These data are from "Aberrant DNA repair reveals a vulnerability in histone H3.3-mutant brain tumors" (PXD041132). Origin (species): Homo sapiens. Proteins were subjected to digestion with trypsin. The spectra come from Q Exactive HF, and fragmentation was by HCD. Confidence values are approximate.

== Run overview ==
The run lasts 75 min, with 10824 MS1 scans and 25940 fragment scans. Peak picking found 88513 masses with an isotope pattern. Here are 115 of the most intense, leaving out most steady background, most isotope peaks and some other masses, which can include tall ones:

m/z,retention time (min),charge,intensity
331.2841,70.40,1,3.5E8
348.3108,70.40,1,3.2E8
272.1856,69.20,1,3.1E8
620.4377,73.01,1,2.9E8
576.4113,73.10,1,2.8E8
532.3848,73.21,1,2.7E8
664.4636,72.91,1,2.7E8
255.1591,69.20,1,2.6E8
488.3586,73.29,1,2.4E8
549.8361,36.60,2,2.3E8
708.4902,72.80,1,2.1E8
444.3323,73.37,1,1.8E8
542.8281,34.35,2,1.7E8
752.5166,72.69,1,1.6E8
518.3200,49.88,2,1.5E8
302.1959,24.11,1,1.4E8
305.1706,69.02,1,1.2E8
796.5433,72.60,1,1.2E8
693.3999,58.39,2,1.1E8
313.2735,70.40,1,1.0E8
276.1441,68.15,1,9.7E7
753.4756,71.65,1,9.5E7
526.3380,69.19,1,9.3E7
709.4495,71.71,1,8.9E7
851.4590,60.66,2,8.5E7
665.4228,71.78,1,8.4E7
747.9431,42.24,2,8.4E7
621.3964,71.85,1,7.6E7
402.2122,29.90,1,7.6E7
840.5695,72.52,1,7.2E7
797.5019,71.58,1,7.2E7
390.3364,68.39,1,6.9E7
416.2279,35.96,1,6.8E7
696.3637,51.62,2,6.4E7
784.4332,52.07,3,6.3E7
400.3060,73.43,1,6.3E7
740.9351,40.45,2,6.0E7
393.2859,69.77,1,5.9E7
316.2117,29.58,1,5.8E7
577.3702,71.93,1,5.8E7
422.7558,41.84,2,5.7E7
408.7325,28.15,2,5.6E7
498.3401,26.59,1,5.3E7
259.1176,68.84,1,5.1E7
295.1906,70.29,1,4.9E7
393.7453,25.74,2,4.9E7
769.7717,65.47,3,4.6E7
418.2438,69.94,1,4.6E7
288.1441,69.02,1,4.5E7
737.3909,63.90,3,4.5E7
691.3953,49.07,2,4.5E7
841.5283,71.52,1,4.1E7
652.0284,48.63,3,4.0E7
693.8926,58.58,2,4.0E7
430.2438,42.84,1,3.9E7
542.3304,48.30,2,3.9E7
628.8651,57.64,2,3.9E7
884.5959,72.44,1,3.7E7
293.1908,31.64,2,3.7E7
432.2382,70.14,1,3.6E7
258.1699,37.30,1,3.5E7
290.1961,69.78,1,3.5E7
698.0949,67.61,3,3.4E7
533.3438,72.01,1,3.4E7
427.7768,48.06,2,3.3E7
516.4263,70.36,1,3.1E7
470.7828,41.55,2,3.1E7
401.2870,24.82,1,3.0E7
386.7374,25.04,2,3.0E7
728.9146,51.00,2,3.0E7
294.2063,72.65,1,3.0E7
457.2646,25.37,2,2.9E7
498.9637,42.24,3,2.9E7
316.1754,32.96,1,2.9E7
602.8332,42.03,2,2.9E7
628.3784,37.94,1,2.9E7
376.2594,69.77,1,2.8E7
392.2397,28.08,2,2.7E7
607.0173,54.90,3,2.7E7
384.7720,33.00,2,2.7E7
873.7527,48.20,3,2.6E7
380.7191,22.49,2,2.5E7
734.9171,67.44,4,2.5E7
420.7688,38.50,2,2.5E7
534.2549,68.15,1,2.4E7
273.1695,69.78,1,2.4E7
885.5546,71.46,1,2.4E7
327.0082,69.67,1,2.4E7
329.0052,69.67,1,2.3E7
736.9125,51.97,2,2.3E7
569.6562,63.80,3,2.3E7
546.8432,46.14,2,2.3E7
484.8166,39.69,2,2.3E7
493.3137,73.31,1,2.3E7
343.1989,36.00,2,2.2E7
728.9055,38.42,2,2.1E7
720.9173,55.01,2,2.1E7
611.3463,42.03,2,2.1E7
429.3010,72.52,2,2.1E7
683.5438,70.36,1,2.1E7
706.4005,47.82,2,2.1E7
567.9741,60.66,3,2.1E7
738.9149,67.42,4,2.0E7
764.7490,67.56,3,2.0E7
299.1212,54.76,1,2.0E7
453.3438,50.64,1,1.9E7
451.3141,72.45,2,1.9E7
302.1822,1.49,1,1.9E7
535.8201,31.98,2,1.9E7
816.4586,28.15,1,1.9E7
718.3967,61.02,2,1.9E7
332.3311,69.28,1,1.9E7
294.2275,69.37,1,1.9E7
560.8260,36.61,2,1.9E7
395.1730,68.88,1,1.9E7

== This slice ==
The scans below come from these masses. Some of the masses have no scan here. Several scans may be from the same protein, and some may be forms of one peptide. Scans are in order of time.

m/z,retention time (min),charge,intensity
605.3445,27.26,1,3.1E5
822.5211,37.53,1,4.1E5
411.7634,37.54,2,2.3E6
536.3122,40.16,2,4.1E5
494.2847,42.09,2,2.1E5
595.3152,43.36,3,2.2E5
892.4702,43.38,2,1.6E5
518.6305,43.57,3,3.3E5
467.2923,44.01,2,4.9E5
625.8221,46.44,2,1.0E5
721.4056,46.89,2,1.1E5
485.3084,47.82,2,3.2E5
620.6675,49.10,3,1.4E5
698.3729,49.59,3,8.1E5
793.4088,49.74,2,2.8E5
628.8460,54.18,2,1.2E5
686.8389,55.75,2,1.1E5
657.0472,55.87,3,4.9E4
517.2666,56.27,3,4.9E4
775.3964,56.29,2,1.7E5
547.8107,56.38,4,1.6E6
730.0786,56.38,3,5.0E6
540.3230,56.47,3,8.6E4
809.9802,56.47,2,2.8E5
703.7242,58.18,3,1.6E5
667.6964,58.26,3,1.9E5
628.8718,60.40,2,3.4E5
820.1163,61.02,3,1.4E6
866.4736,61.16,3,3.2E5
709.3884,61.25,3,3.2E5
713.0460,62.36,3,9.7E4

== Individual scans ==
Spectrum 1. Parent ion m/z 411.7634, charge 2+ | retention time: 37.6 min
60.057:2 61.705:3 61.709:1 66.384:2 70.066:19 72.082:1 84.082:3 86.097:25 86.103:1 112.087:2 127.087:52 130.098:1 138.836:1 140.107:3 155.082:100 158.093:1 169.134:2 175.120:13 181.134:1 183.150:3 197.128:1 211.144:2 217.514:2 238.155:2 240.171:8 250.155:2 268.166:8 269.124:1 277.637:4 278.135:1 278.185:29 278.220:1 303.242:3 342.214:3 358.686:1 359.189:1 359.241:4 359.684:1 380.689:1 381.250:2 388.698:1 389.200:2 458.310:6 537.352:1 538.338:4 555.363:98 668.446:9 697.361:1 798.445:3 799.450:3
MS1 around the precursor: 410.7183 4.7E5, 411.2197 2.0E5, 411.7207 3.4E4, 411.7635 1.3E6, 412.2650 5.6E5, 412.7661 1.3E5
Annotation: 175.120: y1; 359.241: y2; 458.310: y3; 555.363: y4; 278.185: y4 2+; 668.446: y5; 155.082: b2; 268.166: b3; 158.093: y1-NH3; 342.214: y2-NH3; 537.352: y4-H2O; 538.338: y4-NH3; 250.155: b3-H2O; 127.087: a2; 240.171: a3; 169.134: PV-CO internal; 183.150: PL-CO internal; 197.128: PV internal; 211.144: PL internal; 381.250: PVK(+56.03) internal; 70.066: imm P; 72.082: imm V; 86.097: imm L/I; 112.087: imm R-NH3
Proposed sequence: GPLPVK(+56.03)R (strong, 90%)

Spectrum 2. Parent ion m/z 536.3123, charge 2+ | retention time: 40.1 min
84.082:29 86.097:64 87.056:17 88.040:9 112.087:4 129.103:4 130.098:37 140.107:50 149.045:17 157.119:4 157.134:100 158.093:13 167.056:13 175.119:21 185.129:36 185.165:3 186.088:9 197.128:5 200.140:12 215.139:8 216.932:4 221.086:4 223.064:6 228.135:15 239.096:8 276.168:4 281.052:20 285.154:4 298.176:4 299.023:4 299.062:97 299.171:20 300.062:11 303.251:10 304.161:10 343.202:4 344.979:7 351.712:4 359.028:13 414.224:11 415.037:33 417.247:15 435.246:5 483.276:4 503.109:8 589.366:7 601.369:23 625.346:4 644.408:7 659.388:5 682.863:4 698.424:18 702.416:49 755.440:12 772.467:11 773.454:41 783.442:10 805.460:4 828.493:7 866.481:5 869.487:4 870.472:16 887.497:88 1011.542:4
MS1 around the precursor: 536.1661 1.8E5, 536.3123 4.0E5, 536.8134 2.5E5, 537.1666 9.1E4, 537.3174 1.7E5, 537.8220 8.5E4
Annotation: 175.119: y1; 304.161: y2; 417.247: y3; 601.369: y4; 702.416: y5; 351.712: y5 2+; 773.454: y6; 887.497: y7; 185.129: b2; 299.171: b3; 158.093: y1-NH3; 343.202: y5-NH3 2+; 755.440: y6-H2O; 869.487: y7-H2O; 870.472: y7-NH3; 435.246: y7-H2O 2+; 157.134: a2; 186.088: NA internal; 200.140: LN-CO internal; 228.135: LN internal; 86.097: imm L/I; 87.056: imm N; 112.087: imm R-NH3
Proposed sequence: ALNATK(+56.03)LER (strong, 90%)

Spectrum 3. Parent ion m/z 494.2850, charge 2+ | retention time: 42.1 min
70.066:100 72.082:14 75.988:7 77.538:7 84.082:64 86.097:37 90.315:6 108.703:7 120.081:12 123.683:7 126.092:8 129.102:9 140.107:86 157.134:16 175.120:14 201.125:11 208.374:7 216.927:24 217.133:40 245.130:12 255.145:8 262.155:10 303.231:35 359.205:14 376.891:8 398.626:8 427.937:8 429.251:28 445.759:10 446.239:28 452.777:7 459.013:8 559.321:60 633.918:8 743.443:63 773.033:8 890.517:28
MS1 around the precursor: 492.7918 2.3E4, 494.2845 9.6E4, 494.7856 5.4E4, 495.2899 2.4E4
Annotation: 175.120: y1; 359.205: y3; 446.239: y4; 559.321: y5; 743.443: y6; 890.517: y7; 445.759: y7 2+; 245.130: b2; 429.251: b3; 255.145: y2-NH3; 217.133: a2; 201.125: LS internal; 70.066: imm P; 86.097: imm L/I; 120.081: imm F
Proposed sequence: PFK(+56.03)LSSPR (strong, 90%)

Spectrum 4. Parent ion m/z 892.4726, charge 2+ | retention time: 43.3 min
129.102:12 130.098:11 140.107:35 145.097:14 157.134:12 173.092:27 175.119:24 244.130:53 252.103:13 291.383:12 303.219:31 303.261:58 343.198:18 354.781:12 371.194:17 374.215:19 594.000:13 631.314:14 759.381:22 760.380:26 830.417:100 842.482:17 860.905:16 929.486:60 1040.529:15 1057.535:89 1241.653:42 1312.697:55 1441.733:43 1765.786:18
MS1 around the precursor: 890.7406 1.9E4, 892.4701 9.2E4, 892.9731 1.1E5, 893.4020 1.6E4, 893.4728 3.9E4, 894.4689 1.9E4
Annotation: 175.119: y1; 374.215: y3; 631.314: y5; 759.381: y6; 830.417: y7; 929.486: y8; 1057.535: y9; 1241.653: y10; 1312.697: y11; 1441.733: y12; 173.092: b2; 244.130: b3; 343.198: b4; 1040.529: y9-NH3; 145.097: a2; 371.194: AAVE internal
Proposed sequence: TAAVEAK(+56.03)QVAQQEAQR (strong, 90%)

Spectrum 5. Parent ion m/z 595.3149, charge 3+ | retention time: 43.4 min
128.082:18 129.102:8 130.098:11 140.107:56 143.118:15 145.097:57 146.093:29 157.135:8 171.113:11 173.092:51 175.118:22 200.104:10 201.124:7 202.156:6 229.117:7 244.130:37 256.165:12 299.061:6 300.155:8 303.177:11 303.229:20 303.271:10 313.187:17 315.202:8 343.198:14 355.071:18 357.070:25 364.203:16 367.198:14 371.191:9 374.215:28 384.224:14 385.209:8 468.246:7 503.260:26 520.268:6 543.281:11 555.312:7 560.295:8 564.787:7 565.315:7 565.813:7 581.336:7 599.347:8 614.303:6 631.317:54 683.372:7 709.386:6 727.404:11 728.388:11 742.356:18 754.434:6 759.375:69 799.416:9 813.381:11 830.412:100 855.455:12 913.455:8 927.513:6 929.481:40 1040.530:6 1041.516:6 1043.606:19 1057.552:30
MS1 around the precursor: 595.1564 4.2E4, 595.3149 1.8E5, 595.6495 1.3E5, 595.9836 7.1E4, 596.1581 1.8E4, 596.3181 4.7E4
The same neutral mass as scan 4, at another charge and at about the same time. Recurring here: scan 4's b3, b4, y1, y3, y5, y6, y7 and y8.
Annotation: 175.118: y1; 303.177: y2; 374.215: y3; 503.260: y4; 631.317: y5; 759.375: y6; 830.412: y7; 929.481: y8; 173.092: b2; 244.130: b3; 343.198: b4; 543.281: b6; 727.404: b7; 364.203: b7 2+; 855.455: b8; 742.356: y6-NH3; 813.381: y7-NH3; 520.268: y9-H2O 2+; 709.386: b7-H2O; 145.097: a2; 315.202: a4; 143.118: AV-CO internal; 171.113: AV internal; 200.104: AQ internal; 201.124: VE-CO internal; 229.117: VE internal; 256.165: AK(+56.03) internal; 300.155: AVE internal; 313.187: K(+56.03)Q internal; 367.198: EAK(+56.03)-H2O internal; 371.191: AAVE internal; 384.224: AK(+56.03)Q internal; 385.209: EAK(+56.03) internal
Proposed sequence: TAAVEAK(+56.03)QVAQQEAQR (strong, 90%)

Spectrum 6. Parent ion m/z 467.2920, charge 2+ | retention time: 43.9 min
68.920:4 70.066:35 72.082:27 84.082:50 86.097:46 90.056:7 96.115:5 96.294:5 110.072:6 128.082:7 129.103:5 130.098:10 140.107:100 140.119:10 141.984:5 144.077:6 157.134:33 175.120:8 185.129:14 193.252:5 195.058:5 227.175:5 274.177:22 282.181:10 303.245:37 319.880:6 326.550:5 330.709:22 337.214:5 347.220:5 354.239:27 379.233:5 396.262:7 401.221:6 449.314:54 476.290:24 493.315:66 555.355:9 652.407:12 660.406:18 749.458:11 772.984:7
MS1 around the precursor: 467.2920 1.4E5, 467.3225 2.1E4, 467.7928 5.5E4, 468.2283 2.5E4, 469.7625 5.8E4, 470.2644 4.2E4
Annotation: 90.056: y1; 274.177: y2; 555.355: y4; 652.407: y5; 749.458: y6; 185.129: b2; 282.181: b3; 379.233: b4; 476.290: b5; 660.406: b6; 330.709: b6 2+; 157.134: a2; 70.066: imm P; 86.097: imm L/I
Proposed sequence: LAPPPK(+56.03)K(+56.03)A (strong, 90%)

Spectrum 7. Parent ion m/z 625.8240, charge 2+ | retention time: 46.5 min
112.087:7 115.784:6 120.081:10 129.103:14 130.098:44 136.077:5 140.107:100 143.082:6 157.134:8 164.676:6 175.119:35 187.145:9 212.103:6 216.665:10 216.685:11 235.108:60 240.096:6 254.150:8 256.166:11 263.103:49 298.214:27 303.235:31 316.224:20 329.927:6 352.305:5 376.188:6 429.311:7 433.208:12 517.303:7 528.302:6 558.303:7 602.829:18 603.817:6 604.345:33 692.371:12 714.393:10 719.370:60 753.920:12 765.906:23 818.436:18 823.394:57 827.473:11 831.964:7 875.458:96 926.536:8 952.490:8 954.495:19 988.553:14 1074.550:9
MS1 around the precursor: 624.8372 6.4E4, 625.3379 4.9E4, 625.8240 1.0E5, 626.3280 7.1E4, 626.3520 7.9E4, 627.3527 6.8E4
Annotation: 175.119: y1; 604.345: y5; 719.370: y6; 818.436: y7; 875.458: y8; 988.553: y9; 263.103: b2; 376.188: b3; 433.208: b4; 235.108: a2; 112.087: imm R-NH3; 120.081: imm F
Proposed sequence: DFIGVDSTGK(+56.03)R (strong, 90%)

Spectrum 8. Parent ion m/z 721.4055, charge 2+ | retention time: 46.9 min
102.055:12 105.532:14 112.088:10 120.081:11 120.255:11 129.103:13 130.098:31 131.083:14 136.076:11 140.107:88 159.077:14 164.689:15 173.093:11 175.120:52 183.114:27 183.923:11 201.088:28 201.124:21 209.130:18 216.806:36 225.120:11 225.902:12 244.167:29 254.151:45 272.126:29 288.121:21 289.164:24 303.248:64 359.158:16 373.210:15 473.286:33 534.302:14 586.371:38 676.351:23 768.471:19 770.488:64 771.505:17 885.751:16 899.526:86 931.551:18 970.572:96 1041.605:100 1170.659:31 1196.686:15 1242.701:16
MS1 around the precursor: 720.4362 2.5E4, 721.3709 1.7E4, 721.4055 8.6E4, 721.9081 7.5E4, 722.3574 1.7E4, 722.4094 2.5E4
Annotation: 175.120: y1; 289.164: y2; 473.286: y3; 586.371: y4; 770.488: y5; 899.526: y6; 970.572: y7; 1041.605: y8; 1170.659: y9; 201.124: b2; 183.114: b2-H2O; 254.151: b3-H2O; 244.167: a3; 131.083: SA-CO internal; 159.077: SA internal; 173.093: AE-CO internal; 201.088: AE internal; 272.126: AEA internal; 288.121: SAE internal; 359.158: SAEA internal; 102.055: imm E; 112.088: imm R-NH3
Proposed sequence: LSAEAAEK(+56.03)LK(+56.03)NR (strong, 90%)

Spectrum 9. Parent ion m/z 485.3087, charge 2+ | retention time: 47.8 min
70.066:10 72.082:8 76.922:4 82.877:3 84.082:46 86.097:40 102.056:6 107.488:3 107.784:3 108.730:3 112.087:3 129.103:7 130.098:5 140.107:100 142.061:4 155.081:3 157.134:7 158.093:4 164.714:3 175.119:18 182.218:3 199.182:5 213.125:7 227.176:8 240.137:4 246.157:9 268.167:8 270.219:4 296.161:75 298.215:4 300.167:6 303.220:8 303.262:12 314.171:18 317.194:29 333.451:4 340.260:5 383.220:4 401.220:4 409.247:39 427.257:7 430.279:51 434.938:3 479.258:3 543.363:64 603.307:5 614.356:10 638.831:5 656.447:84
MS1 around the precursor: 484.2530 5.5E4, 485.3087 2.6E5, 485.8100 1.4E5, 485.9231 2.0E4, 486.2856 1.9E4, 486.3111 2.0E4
Annotation: 175.119: y1; 246.157: y2; 317.194: y3; 430.279: y4; 543.363: y5; 656.447: y6; 314.171: b2; 427.257: b3; 158.093: y1-NH3; 300.167: y3-NH3; 296.161: b2-H2O; 409.247: b3-H2O; 102.056: a1; 199.182: LL-CO internal; 227.176: LL internal; 270.219: K(+56.03)L-CO internal; 298.215: K(+56.03)L internal; 340.260: LLL internal; 86.097: imm L/I; 112.087: imm R-NH3
Proposed sequence: EK(+56.03)LLLAAR (strong, 90%)

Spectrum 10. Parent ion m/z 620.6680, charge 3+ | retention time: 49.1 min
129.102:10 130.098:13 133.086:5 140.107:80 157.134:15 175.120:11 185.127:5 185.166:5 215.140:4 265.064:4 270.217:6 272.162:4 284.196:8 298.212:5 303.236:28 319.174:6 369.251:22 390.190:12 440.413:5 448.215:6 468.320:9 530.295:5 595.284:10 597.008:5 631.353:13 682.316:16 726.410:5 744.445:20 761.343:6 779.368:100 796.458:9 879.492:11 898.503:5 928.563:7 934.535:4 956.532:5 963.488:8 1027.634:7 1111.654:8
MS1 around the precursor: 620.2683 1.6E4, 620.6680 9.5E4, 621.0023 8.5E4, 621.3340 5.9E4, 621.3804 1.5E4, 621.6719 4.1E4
Annotation: 175.120: y1; 319.174: y3; 448.215: y4; 595.284: y5; 682.316: y6; 779.368: y7; 390.190: y7 2+; 963.488: y8; 185.127: b2; 369.251: b3; 468.320: b4; 796.458: b7; 879.492: b8-H2O; 157.134: a2; 270.217: IK(+56.03)-CO internal; 284.196: K(+56.03)V internal; 298.212: IK(+56.03) internal
Proposed sequence: AIK(+56.03)VEQATK(+56.03)PSFESGR (strong, 90%)

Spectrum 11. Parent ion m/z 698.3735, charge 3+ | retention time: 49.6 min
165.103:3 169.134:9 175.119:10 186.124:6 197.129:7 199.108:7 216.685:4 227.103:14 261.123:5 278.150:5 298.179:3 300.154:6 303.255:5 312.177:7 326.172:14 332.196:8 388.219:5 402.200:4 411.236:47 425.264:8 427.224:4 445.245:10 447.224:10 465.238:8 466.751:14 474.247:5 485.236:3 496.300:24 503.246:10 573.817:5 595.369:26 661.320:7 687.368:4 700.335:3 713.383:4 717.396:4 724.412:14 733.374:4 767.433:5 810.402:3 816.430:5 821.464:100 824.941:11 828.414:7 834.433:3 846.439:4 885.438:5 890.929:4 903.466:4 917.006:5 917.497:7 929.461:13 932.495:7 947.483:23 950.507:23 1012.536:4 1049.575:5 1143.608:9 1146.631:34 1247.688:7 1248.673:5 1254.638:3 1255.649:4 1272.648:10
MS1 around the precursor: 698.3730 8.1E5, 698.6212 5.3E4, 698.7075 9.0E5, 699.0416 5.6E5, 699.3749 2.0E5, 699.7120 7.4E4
Annotation: 175.119: y1; 846.439: y7; 824.941: y14 2+; 917.006: y16 2+; 932.495: b8; 466.751: b8 2+; 687.368: b12 2+; 474.247: y4-H2O; 700.335: y6-H2O; 816.430: y14-NH3 2+
Proposed sequence: Q(+0.98)EALVARYEALKEPM(+15.99)VAR at M+2 (very weak, 15%); or QEALVARYEALKEPM(+15.99)VAR at M+3 (very weak, 10%); or another sequence or form (moderate, 75%)
Deamidation and a 13C precursor both add about 1 Da.

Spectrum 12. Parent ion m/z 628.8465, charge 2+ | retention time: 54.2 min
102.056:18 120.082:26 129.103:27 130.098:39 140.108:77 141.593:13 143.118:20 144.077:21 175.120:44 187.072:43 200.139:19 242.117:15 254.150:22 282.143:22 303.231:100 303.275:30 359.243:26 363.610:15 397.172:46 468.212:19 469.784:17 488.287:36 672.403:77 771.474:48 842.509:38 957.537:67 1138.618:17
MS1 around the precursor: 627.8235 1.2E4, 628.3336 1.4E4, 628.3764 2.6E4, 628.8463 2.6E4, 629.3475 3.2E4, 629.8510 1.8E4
Annotation: 175.120: y1; 359.243: y3; 488.287: y4; 672.403: y5; 771.474: y6; 842.509: y7; 957.537: y8; 187.072: b2; 282.143: b3-H2O; 397.172: b4-H2O; 468.212: b5-H2O; 102.056: a1
Proposed sequence: EGIDAVK(+56.03)EALR (strong, 90%)

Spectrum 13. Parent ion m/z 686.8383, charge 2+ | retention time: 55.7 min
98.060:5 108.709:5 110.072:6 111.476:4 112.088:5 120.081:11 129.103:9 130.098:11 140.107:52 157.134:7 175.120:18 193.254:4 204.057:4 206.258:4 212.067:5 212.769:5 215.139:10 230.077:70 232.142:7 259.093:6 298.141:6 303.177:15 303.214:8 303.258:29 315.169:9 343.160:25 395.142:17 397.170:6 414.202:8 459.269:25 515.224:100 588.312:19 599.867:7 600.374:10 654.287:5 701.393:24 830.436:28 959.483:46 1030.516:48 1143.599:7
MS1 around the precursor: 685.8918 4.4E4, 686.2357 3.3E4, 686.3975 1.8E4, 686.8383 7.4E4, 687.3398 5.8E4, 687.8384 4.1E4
Annotation: 175.120: y1; 232.142: y2; 303.177: y3; 459.269: y5; 588.312: y6; 701.393: y7; 830.436: y8; 959.483: y9; 1030.516: y10; 1143.599: y11; 230.077: b2; 343.160: b3; 414.202: b4; 212.067: b2-H2O; 397.170: b4-NH3; 315.169: a3; 259.093: EE internal; 112.088: imm R-NH3
Proposed sequence: DNLAEELEGVAGR (very strong, 99%)

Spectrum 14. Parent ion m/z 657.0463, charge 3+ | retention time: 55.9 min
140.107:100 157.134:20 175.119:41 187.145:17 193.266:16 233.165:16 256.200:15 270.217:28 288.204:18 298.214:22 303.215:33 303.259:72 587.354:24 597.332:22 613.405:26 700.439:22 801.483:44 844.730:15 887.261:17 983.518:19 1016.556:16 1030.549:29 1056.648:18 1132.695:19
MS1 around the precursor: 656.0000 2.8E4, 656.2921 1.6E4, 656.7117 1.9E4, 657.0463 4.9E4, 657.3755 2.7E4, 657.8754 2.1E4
Annotation: 175.119: y1; 288.204: y2; 587.354: y5; 700.439: y6; 801.483: y7; 1056.648: y9
Proposed sequence: KVQSGNINAAK(+56.03)TIADIIR at M+1 (weak, 40%); or another sequence or form (weak, 60%)

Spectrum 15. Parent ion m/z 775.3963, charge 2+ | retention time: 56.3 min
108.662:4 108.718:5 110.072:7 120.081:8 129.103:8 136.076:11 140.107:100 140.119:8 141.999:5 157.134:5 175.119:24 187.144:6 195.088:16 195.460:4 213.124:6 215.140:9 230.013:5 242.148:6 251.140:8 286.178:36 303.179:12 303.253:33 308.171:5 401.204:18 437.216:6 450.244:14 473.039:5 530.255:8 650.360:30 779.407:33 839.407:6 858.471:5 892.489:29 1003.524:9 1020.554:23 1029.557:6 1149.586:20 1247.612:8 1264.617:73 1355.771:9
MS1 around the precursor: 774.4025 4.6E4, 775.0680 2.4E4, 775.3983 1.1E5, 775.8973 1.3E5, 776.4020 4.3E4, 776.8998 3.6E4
Annotation: 175.119: y1; 303.179: y2; 450.244: y3; 650.360: y5; 779.407: y6; 892.489: y7; 1020.554: y8; 1149.586: y9; 1264.617: y10; 286.178: b2; 401.204: b3; 530.255: b4; 1247.612: b10; 1003.524: y8-NH3; 242.148: QL internal; 120.081: imm F
Proposed sequence: TK(+56.03)DEQLESLFQR (strong, 90%)

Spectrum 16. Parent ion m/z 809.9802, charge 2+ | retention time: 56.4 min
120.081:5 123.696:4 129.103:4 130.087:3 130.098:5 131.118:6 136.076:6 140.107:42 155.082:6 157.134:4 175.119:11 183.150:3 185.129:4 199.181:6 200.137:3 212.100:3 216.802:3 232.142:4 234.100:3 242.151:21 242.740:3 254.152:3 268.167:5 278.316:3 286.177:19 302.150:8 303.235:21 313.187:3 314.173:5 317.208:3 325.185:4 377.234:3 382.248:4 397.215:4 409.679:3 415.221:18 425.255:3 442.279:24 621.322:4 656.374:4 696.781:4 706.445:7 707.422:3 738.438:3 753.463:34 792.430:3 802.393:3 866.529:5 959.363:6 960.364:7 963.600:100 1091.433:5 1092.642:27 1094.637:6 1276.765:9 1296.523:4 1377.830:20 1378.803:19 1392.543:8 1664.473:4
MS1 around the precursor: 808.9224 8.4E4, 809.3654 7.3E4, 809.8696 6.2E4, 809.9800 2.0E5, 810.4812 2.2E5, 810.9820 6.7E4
Annotation: 175.119: y1; 232.142: y2; 442.279: y4; 753.463: y7; 377.234: y7 2+; 963.600: y9; 1092.642: y10; 1276.765: y11; 242.151: b2; 425.255: y4-NH3; 325.185: b3-H2O; 268.167: PLG internal; 286.177: TK(+56.03) internal; 314.173: K(+56.03)E internal; 415.221: TK(+56.03)E internal
Proposed sequence: IQTK(+56.03)EPLPTLPLGR (strong, 90%)

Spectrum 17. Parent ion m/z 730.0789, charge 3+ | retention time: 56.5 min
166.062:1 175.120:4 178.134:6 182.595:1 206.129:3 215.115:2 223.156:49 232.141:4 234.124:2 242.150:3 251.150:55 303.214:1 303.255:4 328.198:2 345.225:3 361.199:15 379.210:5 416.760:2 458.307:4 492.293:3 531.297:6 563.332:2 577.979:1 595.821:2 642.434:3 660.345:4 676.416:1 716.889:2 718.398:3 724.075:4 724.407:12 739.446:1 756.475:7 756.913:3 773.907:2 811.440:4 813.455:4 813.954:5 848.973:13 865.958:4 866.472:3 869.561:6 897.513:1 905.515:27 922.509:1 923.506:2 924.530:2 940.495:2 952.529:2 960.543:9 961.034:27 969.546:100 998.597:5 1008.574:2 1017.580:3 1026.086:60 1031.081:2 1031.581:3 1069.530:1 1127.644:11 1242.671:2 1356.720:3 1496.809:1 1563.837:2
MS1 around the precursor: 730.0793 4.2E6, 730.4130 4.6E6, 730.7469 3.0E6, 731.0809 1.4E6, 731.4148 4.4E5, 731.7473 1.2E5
Annotation: 175.120: y1; 232.141: y2; 345.225: y3; 458.307: y4; 642.434: y5; 756.475: y6; 869.561: y7; 998.597: y8; 1127.644: y9; 1242.671: y10; 1356.720: y11; 756.913: y12 2+; 813.455: y13 2+; 848.973: y14 2+; 905.515: y15 2+; 969.546: y16 2+; 1026.086: y17 2+; 251.150: b2; 379.210: b3; 492.293: b4; 563.332: b5; 676.416: b6; 416.760: b7 2+; 531.297: b9 2+; 595.821: b10 2+; 660.345: b11 2+; 716.889: b12 2+; 773.907: b13 2+; 865.958: b14 2+; 922.509: b15 2+; 215.115: y2-NH3; 328.198: y3-NH3; 739.446: y6-NH3; 960.543: y16-H2O 2+; 961.034: y16-NH3 2+; 1017.580: y17-NH3 2+; 361.199: b3-H2O; 223.156: a2; 724.075: parent-H2O 3+; 724.407: parent-NH3 3+; 242.150: LQ internal; 813.954: y13 2+ isotope
Proposed sequence: HLQLAIRNDEELNK(+56.03)LLGR (strong, 90%)

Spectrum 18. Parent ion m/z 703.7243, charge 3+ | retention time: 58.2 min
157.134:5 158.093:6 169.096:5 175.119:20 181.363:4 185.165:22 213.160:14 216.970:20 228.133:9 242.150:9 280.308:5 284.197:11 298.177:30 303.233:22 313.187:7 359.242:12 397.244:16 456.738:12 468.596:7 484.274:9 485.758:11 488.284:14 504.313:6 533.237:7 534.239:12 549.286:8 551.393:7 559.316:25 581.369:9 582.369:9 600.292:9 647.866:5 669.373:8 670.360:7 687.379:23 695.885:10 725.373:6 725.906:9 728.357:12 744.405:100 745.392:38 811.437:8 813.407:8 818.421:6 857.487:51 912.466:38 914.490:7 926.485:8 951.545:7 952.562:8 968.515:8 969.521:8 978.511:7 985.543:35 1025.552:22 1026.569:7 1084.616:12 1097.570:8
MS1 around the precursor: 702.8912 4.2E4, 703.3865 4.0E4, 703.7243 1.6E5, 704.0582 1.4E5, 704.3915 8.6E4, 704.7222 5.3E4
Annotation: 175.119: y1; 359.242: y2; 488.284: y3; 559.316: y4; 687.379: y5; 744.405: y6; 857.487: y7; 985.543: y8; 1084.616: y9; 213.160: b2; 600.292: b5; 912.466: b7; 456.738: b7 2+; 1025.552: b8; 811.437: b14 2+; 158.093: y1-NH3; 669.373: y5-H2O; 670.360: y5-NH3; 968.515: y8-NH3; 484.274: y8-H2O 2+; 185.165: a2; 228.133: VQ internal; 242.150: QL internal; 313.187: QK(+56.03) internal; 969.521: y8-NH3 isotope
Proposed sequence: VLEEEQK(+56.03)LVQLGQAEK(+56.03)R (strong, 90%)

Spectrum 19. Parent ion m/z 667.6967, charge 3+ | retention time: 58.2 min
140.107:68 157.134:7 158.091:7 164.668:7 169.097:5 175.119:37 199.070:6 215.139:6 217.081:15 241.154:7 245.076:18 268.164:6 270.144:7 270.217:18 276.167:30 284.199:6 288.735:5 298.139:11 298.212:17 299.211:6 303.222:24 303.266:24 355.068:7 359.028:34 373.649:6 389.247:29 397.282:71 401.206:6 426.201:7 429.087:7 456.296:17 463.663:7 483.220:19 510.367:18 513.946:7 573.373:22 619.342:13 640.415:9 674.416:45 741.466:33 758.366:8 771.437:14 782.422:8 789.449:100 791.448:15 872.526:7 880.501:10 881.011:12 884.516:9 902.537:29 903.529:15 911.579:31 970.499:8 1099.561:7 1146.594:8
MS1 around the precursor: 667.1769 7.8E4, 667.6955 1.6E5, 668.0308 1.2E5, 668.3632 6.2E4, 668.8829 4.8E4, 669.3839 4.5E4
Annotation: 175.119: y1; 276.167: y2; 389.247: y3; 573.373: y4; 674.416: y5; 789.449: y6; 902.537: y7; 1146.594: y9; 397.282: b3; 510.367: b4; 970.499: b8; 1099.561: b9; 158.091: y1-NH3; 771.437: y6-H2O; 884.516: y7-H2O; 199.070: SE-H2O internal; 215.139: LT internal; 217.081: SE internal; 245.076: ED internal; 270.217: LK(+56.03)-CO internal; 298.212: LK(+56.03) internal; 401.206: DTK(+56.03) internal
Proposed sequence: VLK(+56.03)ISEEDELDTK(+56.03)LTR (strong, 90%)

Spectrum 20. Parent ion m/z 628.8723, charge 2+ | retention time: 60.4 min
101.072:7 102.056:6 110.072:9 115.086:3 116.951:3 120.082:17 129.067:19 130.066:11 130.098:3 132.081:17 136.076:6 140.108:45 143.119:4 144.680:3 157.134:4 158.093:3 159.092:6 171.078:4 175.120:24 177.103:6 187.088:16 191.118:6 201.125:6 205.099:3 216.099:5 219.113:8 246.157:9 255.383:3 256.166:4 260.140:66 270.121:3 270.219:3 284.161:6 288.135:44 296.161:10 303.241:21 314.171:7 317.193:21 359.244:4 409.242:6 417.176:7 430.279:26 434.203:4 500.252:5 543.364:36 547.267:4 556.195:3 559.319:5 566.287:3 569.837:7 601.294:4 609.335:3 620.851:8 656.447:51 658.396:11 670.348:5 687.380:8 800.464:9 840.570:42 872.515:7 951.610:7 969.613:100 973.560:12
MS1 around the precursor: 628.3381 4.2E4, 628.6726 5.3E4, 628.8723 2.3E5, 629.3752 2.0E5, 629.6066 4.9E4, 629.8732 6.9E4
Against scan 9, the neutral mass is about 287.13 Da heavier. Shared peaks include that scan's y1, y2, y3, y4, y5 and y6. Shifted by that mass: that scan's b2 to 601.294 (b4 here).
Annotation: 175.120: y1; 246.157: y2; 317.193: y3; 430.279: y4; 543.364: y5; 656.447: y6; 840.570: y7; 969.613: y8; 288.135: b2; 417.176: b3; 601.294: b4; 158.093: y1-NH3; 951.610: y8-H2O; 569.837: y9-NH3 2+; 270.121: b2-H2O; 260.140: a2; 256.166: LAA internal; 296.161: EK(+56.03)-H2O internal; 314.171: EK(+56.03) internal; 500.252: WEK(+56.03) internal; 102.056: imm E; 159.092: imm W
Proposed sequence: TWEK(+56.03)LLLAAR (strong, 90%)

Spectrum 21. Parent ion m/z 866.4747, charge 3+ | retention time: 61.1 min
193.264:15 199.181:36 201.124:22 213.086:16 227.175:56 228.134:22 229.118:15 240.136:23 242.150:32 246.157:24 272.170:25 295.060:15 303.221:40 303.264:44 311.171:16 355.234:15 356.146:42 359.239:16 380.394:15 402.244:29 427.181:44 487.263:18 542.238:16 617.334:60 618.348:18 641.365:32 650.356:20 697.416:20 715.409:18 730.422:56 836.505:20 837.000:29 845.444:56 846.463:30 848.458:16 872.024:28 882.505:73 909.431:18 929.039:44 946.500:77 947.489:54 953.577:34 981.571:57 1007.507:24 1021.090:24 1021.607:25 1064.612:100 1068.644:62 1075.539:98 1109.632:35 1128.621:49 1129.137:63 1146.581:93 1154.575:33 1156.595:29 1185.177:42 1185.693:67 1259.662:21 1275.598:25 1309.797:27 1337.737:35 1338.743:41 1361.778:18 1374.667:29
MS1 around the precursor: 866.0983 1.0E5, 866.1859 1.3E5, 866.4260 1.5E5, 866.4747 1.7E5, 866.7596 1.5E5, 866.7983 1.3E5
Annotation: 246.157: y2; 402.244: y4; 617.334: y6; 730.422: y7; 845.444: y8; 946.500: y9; 1075.539: y10; 1146.581: y11; 1259.662: y12; 1374.667: y13; 641.365: b5; 882.505: b7; 981.571: b8; 1109.632: b9; 1337.737: b11; 953.577: a8; 228.134: GVA internal; 355.234: LGK(+56.03) internal; 1338.743: b11 isotope
Proposed sequence: ERELLGK(+56.03)VQLDLAETDLSQGVAR at M+1 (strong, 90%)

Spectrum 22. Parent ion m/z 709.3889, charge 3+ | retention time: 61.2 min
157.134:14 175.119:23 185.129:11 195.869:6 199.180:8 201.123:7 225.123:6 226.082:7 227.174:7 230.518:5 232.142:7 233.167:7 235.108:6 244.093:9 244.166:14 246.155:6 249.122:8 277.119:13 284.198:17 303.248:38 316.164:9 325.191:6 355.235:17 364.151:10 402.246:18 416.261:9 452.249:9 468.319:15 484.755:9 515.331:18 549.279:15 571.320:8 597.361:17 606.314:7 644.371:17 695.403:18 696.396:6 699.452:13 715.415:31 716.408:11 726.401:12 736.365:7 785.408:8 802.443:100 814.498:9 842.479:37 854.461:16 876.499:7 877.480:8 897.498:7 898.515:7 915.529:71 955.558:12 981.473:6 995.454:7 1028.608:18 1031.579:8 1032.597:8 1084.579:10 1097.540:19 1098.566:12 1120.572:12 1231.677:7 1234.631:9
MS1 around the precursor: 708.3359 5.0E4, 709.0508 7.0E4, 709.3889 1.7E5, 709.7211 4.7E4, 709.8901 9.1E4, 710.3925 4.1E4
Annotation: 175.119: y1; 402.246: y4; 515.331: y5; 644.371: y6; 715.415: y7; 802.443: y8; 915.529: y9; 1028.608: y10; 284.198: b2; 355.235: b3; 468.319: b4; 597.361: b5; 726.401: b6; 854.461: b7; 484.755: b8 2+; 1097.540: b9; 549.279: b9 2+; 785.408: y8-NH3; 157.134: AL-CO internal; 185.129: AL internal; 199.180: LL-CO internal; 201.123: LS internal; 226.082: NE-H2O internal; 227.174: LL internal; 244.093: NE internal
Proposed sequence: VK(+56.03)ALEEQNELLSAELGGLR at M+1 (strong, 90%)

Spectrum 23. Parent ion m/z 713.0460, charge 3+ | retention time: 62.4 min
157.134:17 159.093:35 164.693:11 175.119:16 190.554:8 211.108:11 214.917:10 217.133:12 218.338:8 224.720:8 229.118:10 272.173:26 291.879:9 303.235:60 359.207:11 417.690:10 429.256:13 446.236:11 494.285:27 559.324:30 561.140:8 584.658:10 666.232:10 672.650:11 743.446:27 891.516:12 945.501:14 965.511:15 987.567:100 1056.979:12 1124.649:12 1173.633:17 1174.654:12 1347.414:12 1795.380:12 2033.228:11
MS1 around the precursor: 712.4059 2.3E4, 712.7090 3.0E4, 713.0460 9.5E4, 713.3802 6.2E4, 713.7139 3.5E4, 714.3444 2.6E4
Compared with scan 3, this peptide measures about 1149.56 Da heavier. Shared peaks include scan 3's y1, y3, y4, y5 and y6.
Annotation: 175.119: y1; 272.173: y2; 359.207: y3; 446.236: y4; 559.324: y5; 743.446: y6; 987.567: y8; 494.285: y8 2+; 1173.633: y9; 417.690: b7-NH3 2+; 159.093: imm W
Proposed sequence: FKEANNFLWPFK(+56.03)LSSPR (strong, 90%)

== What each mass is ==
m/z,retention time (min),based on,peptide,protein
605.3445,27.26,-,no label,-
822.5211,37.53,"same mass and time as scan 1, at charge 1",GPLPVK(+56.03)R,RBMX (or a close relative)
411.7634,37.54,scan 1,GPLPVK(+56.03)R,RBMX (or a close relative)
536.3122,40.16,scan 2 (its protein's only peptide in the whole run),ALNATK(+56.03)LER,DCAF13 (rests on one peptide)
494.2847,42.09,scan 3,PFK(+56.03)LSSPR,RPL7
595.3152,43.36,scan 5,TAAVEAK(+56.03)QVAQQEAQR,PHB2
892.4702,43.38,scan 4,TAAVEAK(+56.03)QVAQQEAQR,PHB2
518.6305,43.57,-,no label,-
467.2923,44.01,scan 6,LAPPPK(+56.03)K(+56.03)A,PEA15
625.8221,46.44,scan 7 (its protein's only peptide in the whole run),DFIGVDSTGK(+56.03)R,EIF2B3 (rests on one peptide)
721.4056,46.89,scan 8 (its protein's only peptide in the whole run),LSAEAAEK(+56.03)LK(+56.03)NR,MCM5 (rests on one peptide)
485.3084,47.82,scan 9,EK(+56.03)LLLAAR,RPSA (or a close relative)
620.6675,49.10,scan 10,AIK(+56.03)VEQATK(+56.03)PSFESGR,RBMX
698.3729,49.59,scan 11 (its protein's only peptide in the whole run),Q(+0.98)EALVARYEALKEPM(+15.99)VAR at M+2 (only a guess),"SPTAN1, if the peptide is right (rests on one peptide)"
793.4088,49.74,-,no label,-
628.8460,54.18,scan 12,EGIDAVK(+56.03)EALR,EIF2S1
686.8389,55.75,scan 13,DNLAEELEGVAGR,NES
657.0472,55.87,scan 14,KVQSGNINAAK(+56.03)TIADIIR at M+1 (only a guess),"CCT3, if the peptide is right"
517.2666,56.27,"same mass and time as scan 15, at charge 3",TK(+56.03)DEQLESLFQR,EIF2S1
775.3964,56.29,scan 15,TK(+56.03)DEQLESLFQR,EIF2S1
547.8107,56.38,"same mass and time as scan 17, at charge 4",HLQLAIRNDEELNK(+56.03)LLGR,H2AC6 (or a close relative)
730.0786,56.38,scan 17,HLQLAIRNDEELNK(+56.03)LLGR,H2AC6 (or a close relative)
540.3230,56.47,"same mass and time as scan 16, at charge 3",IQTK(+56.03)EPLPTLPLGR,HTRA2
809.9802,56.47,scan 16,IQTK(+56.03)EPLPTLPLGR,HTRA2
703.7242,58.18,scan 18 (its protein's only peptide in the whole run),VLEEEQK(+56.03)LVQLGQAEK(+56.03)R,COQ9 (rests on one peptide)
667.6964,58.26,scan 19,VLK(+56.03)ISEEDELDTK(+56.03)LTR,PEA15
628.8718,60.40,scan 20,TWEK(+56.03)LLLAAR,RPSA (or a close relative)
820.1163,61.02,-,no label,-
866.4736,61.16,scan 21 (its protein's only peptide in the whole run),ERELLGK(+56.03)VQLDLAETDLSQGVAR at M+1,ESYT1 (rests on one peptide)
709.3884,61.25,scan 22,VK(+56.03)ALEEQNELLSAELGGLR at M+1,NES
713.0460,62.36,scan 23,FKEANNFLWPFK(+56.03)LSSPR,RPL7

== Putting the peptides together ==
- Scans 1 and 10: 2 peptides of RNA-binding motif protein, X chromosome (RBMX, P38159). These scans cover residues 78-93 and 145-151 of its 391 residues. 1 of the peptides could also come from a close relative.
- Scans 3 and 23: 2 peptides of Large ribosomal subunit protein uL30 (RPL7, P18124). These scans cover residues 201-217 of its 248 residues.
- Scans 6 and 19: 2 peptides of Astrocytic phosphoprotein PEA-15 (PEA15, Q15121). These scans cover residues 86-101 and 123-130 of its 130 residues.
- Scans 9 and 20: 2 peptides of Small ribosomal subunit protein uS2 (RPSA, P08865). These scans cover residues 54-63 of its 295 residues. Each could also come from a close relative.
- Scans 12 and 15: 2 peptides of Eukaryotic translation initiation factor 2 subunit 1 (EIF2S1, P05198). These scans cover residues 122-133 and 203-213 of its 315 residues.
- Scans 13 and 22: 2 peptides of Nestin (NES, P48681). These scans cover residues 26-44 and 82-94 of its 1621 residues.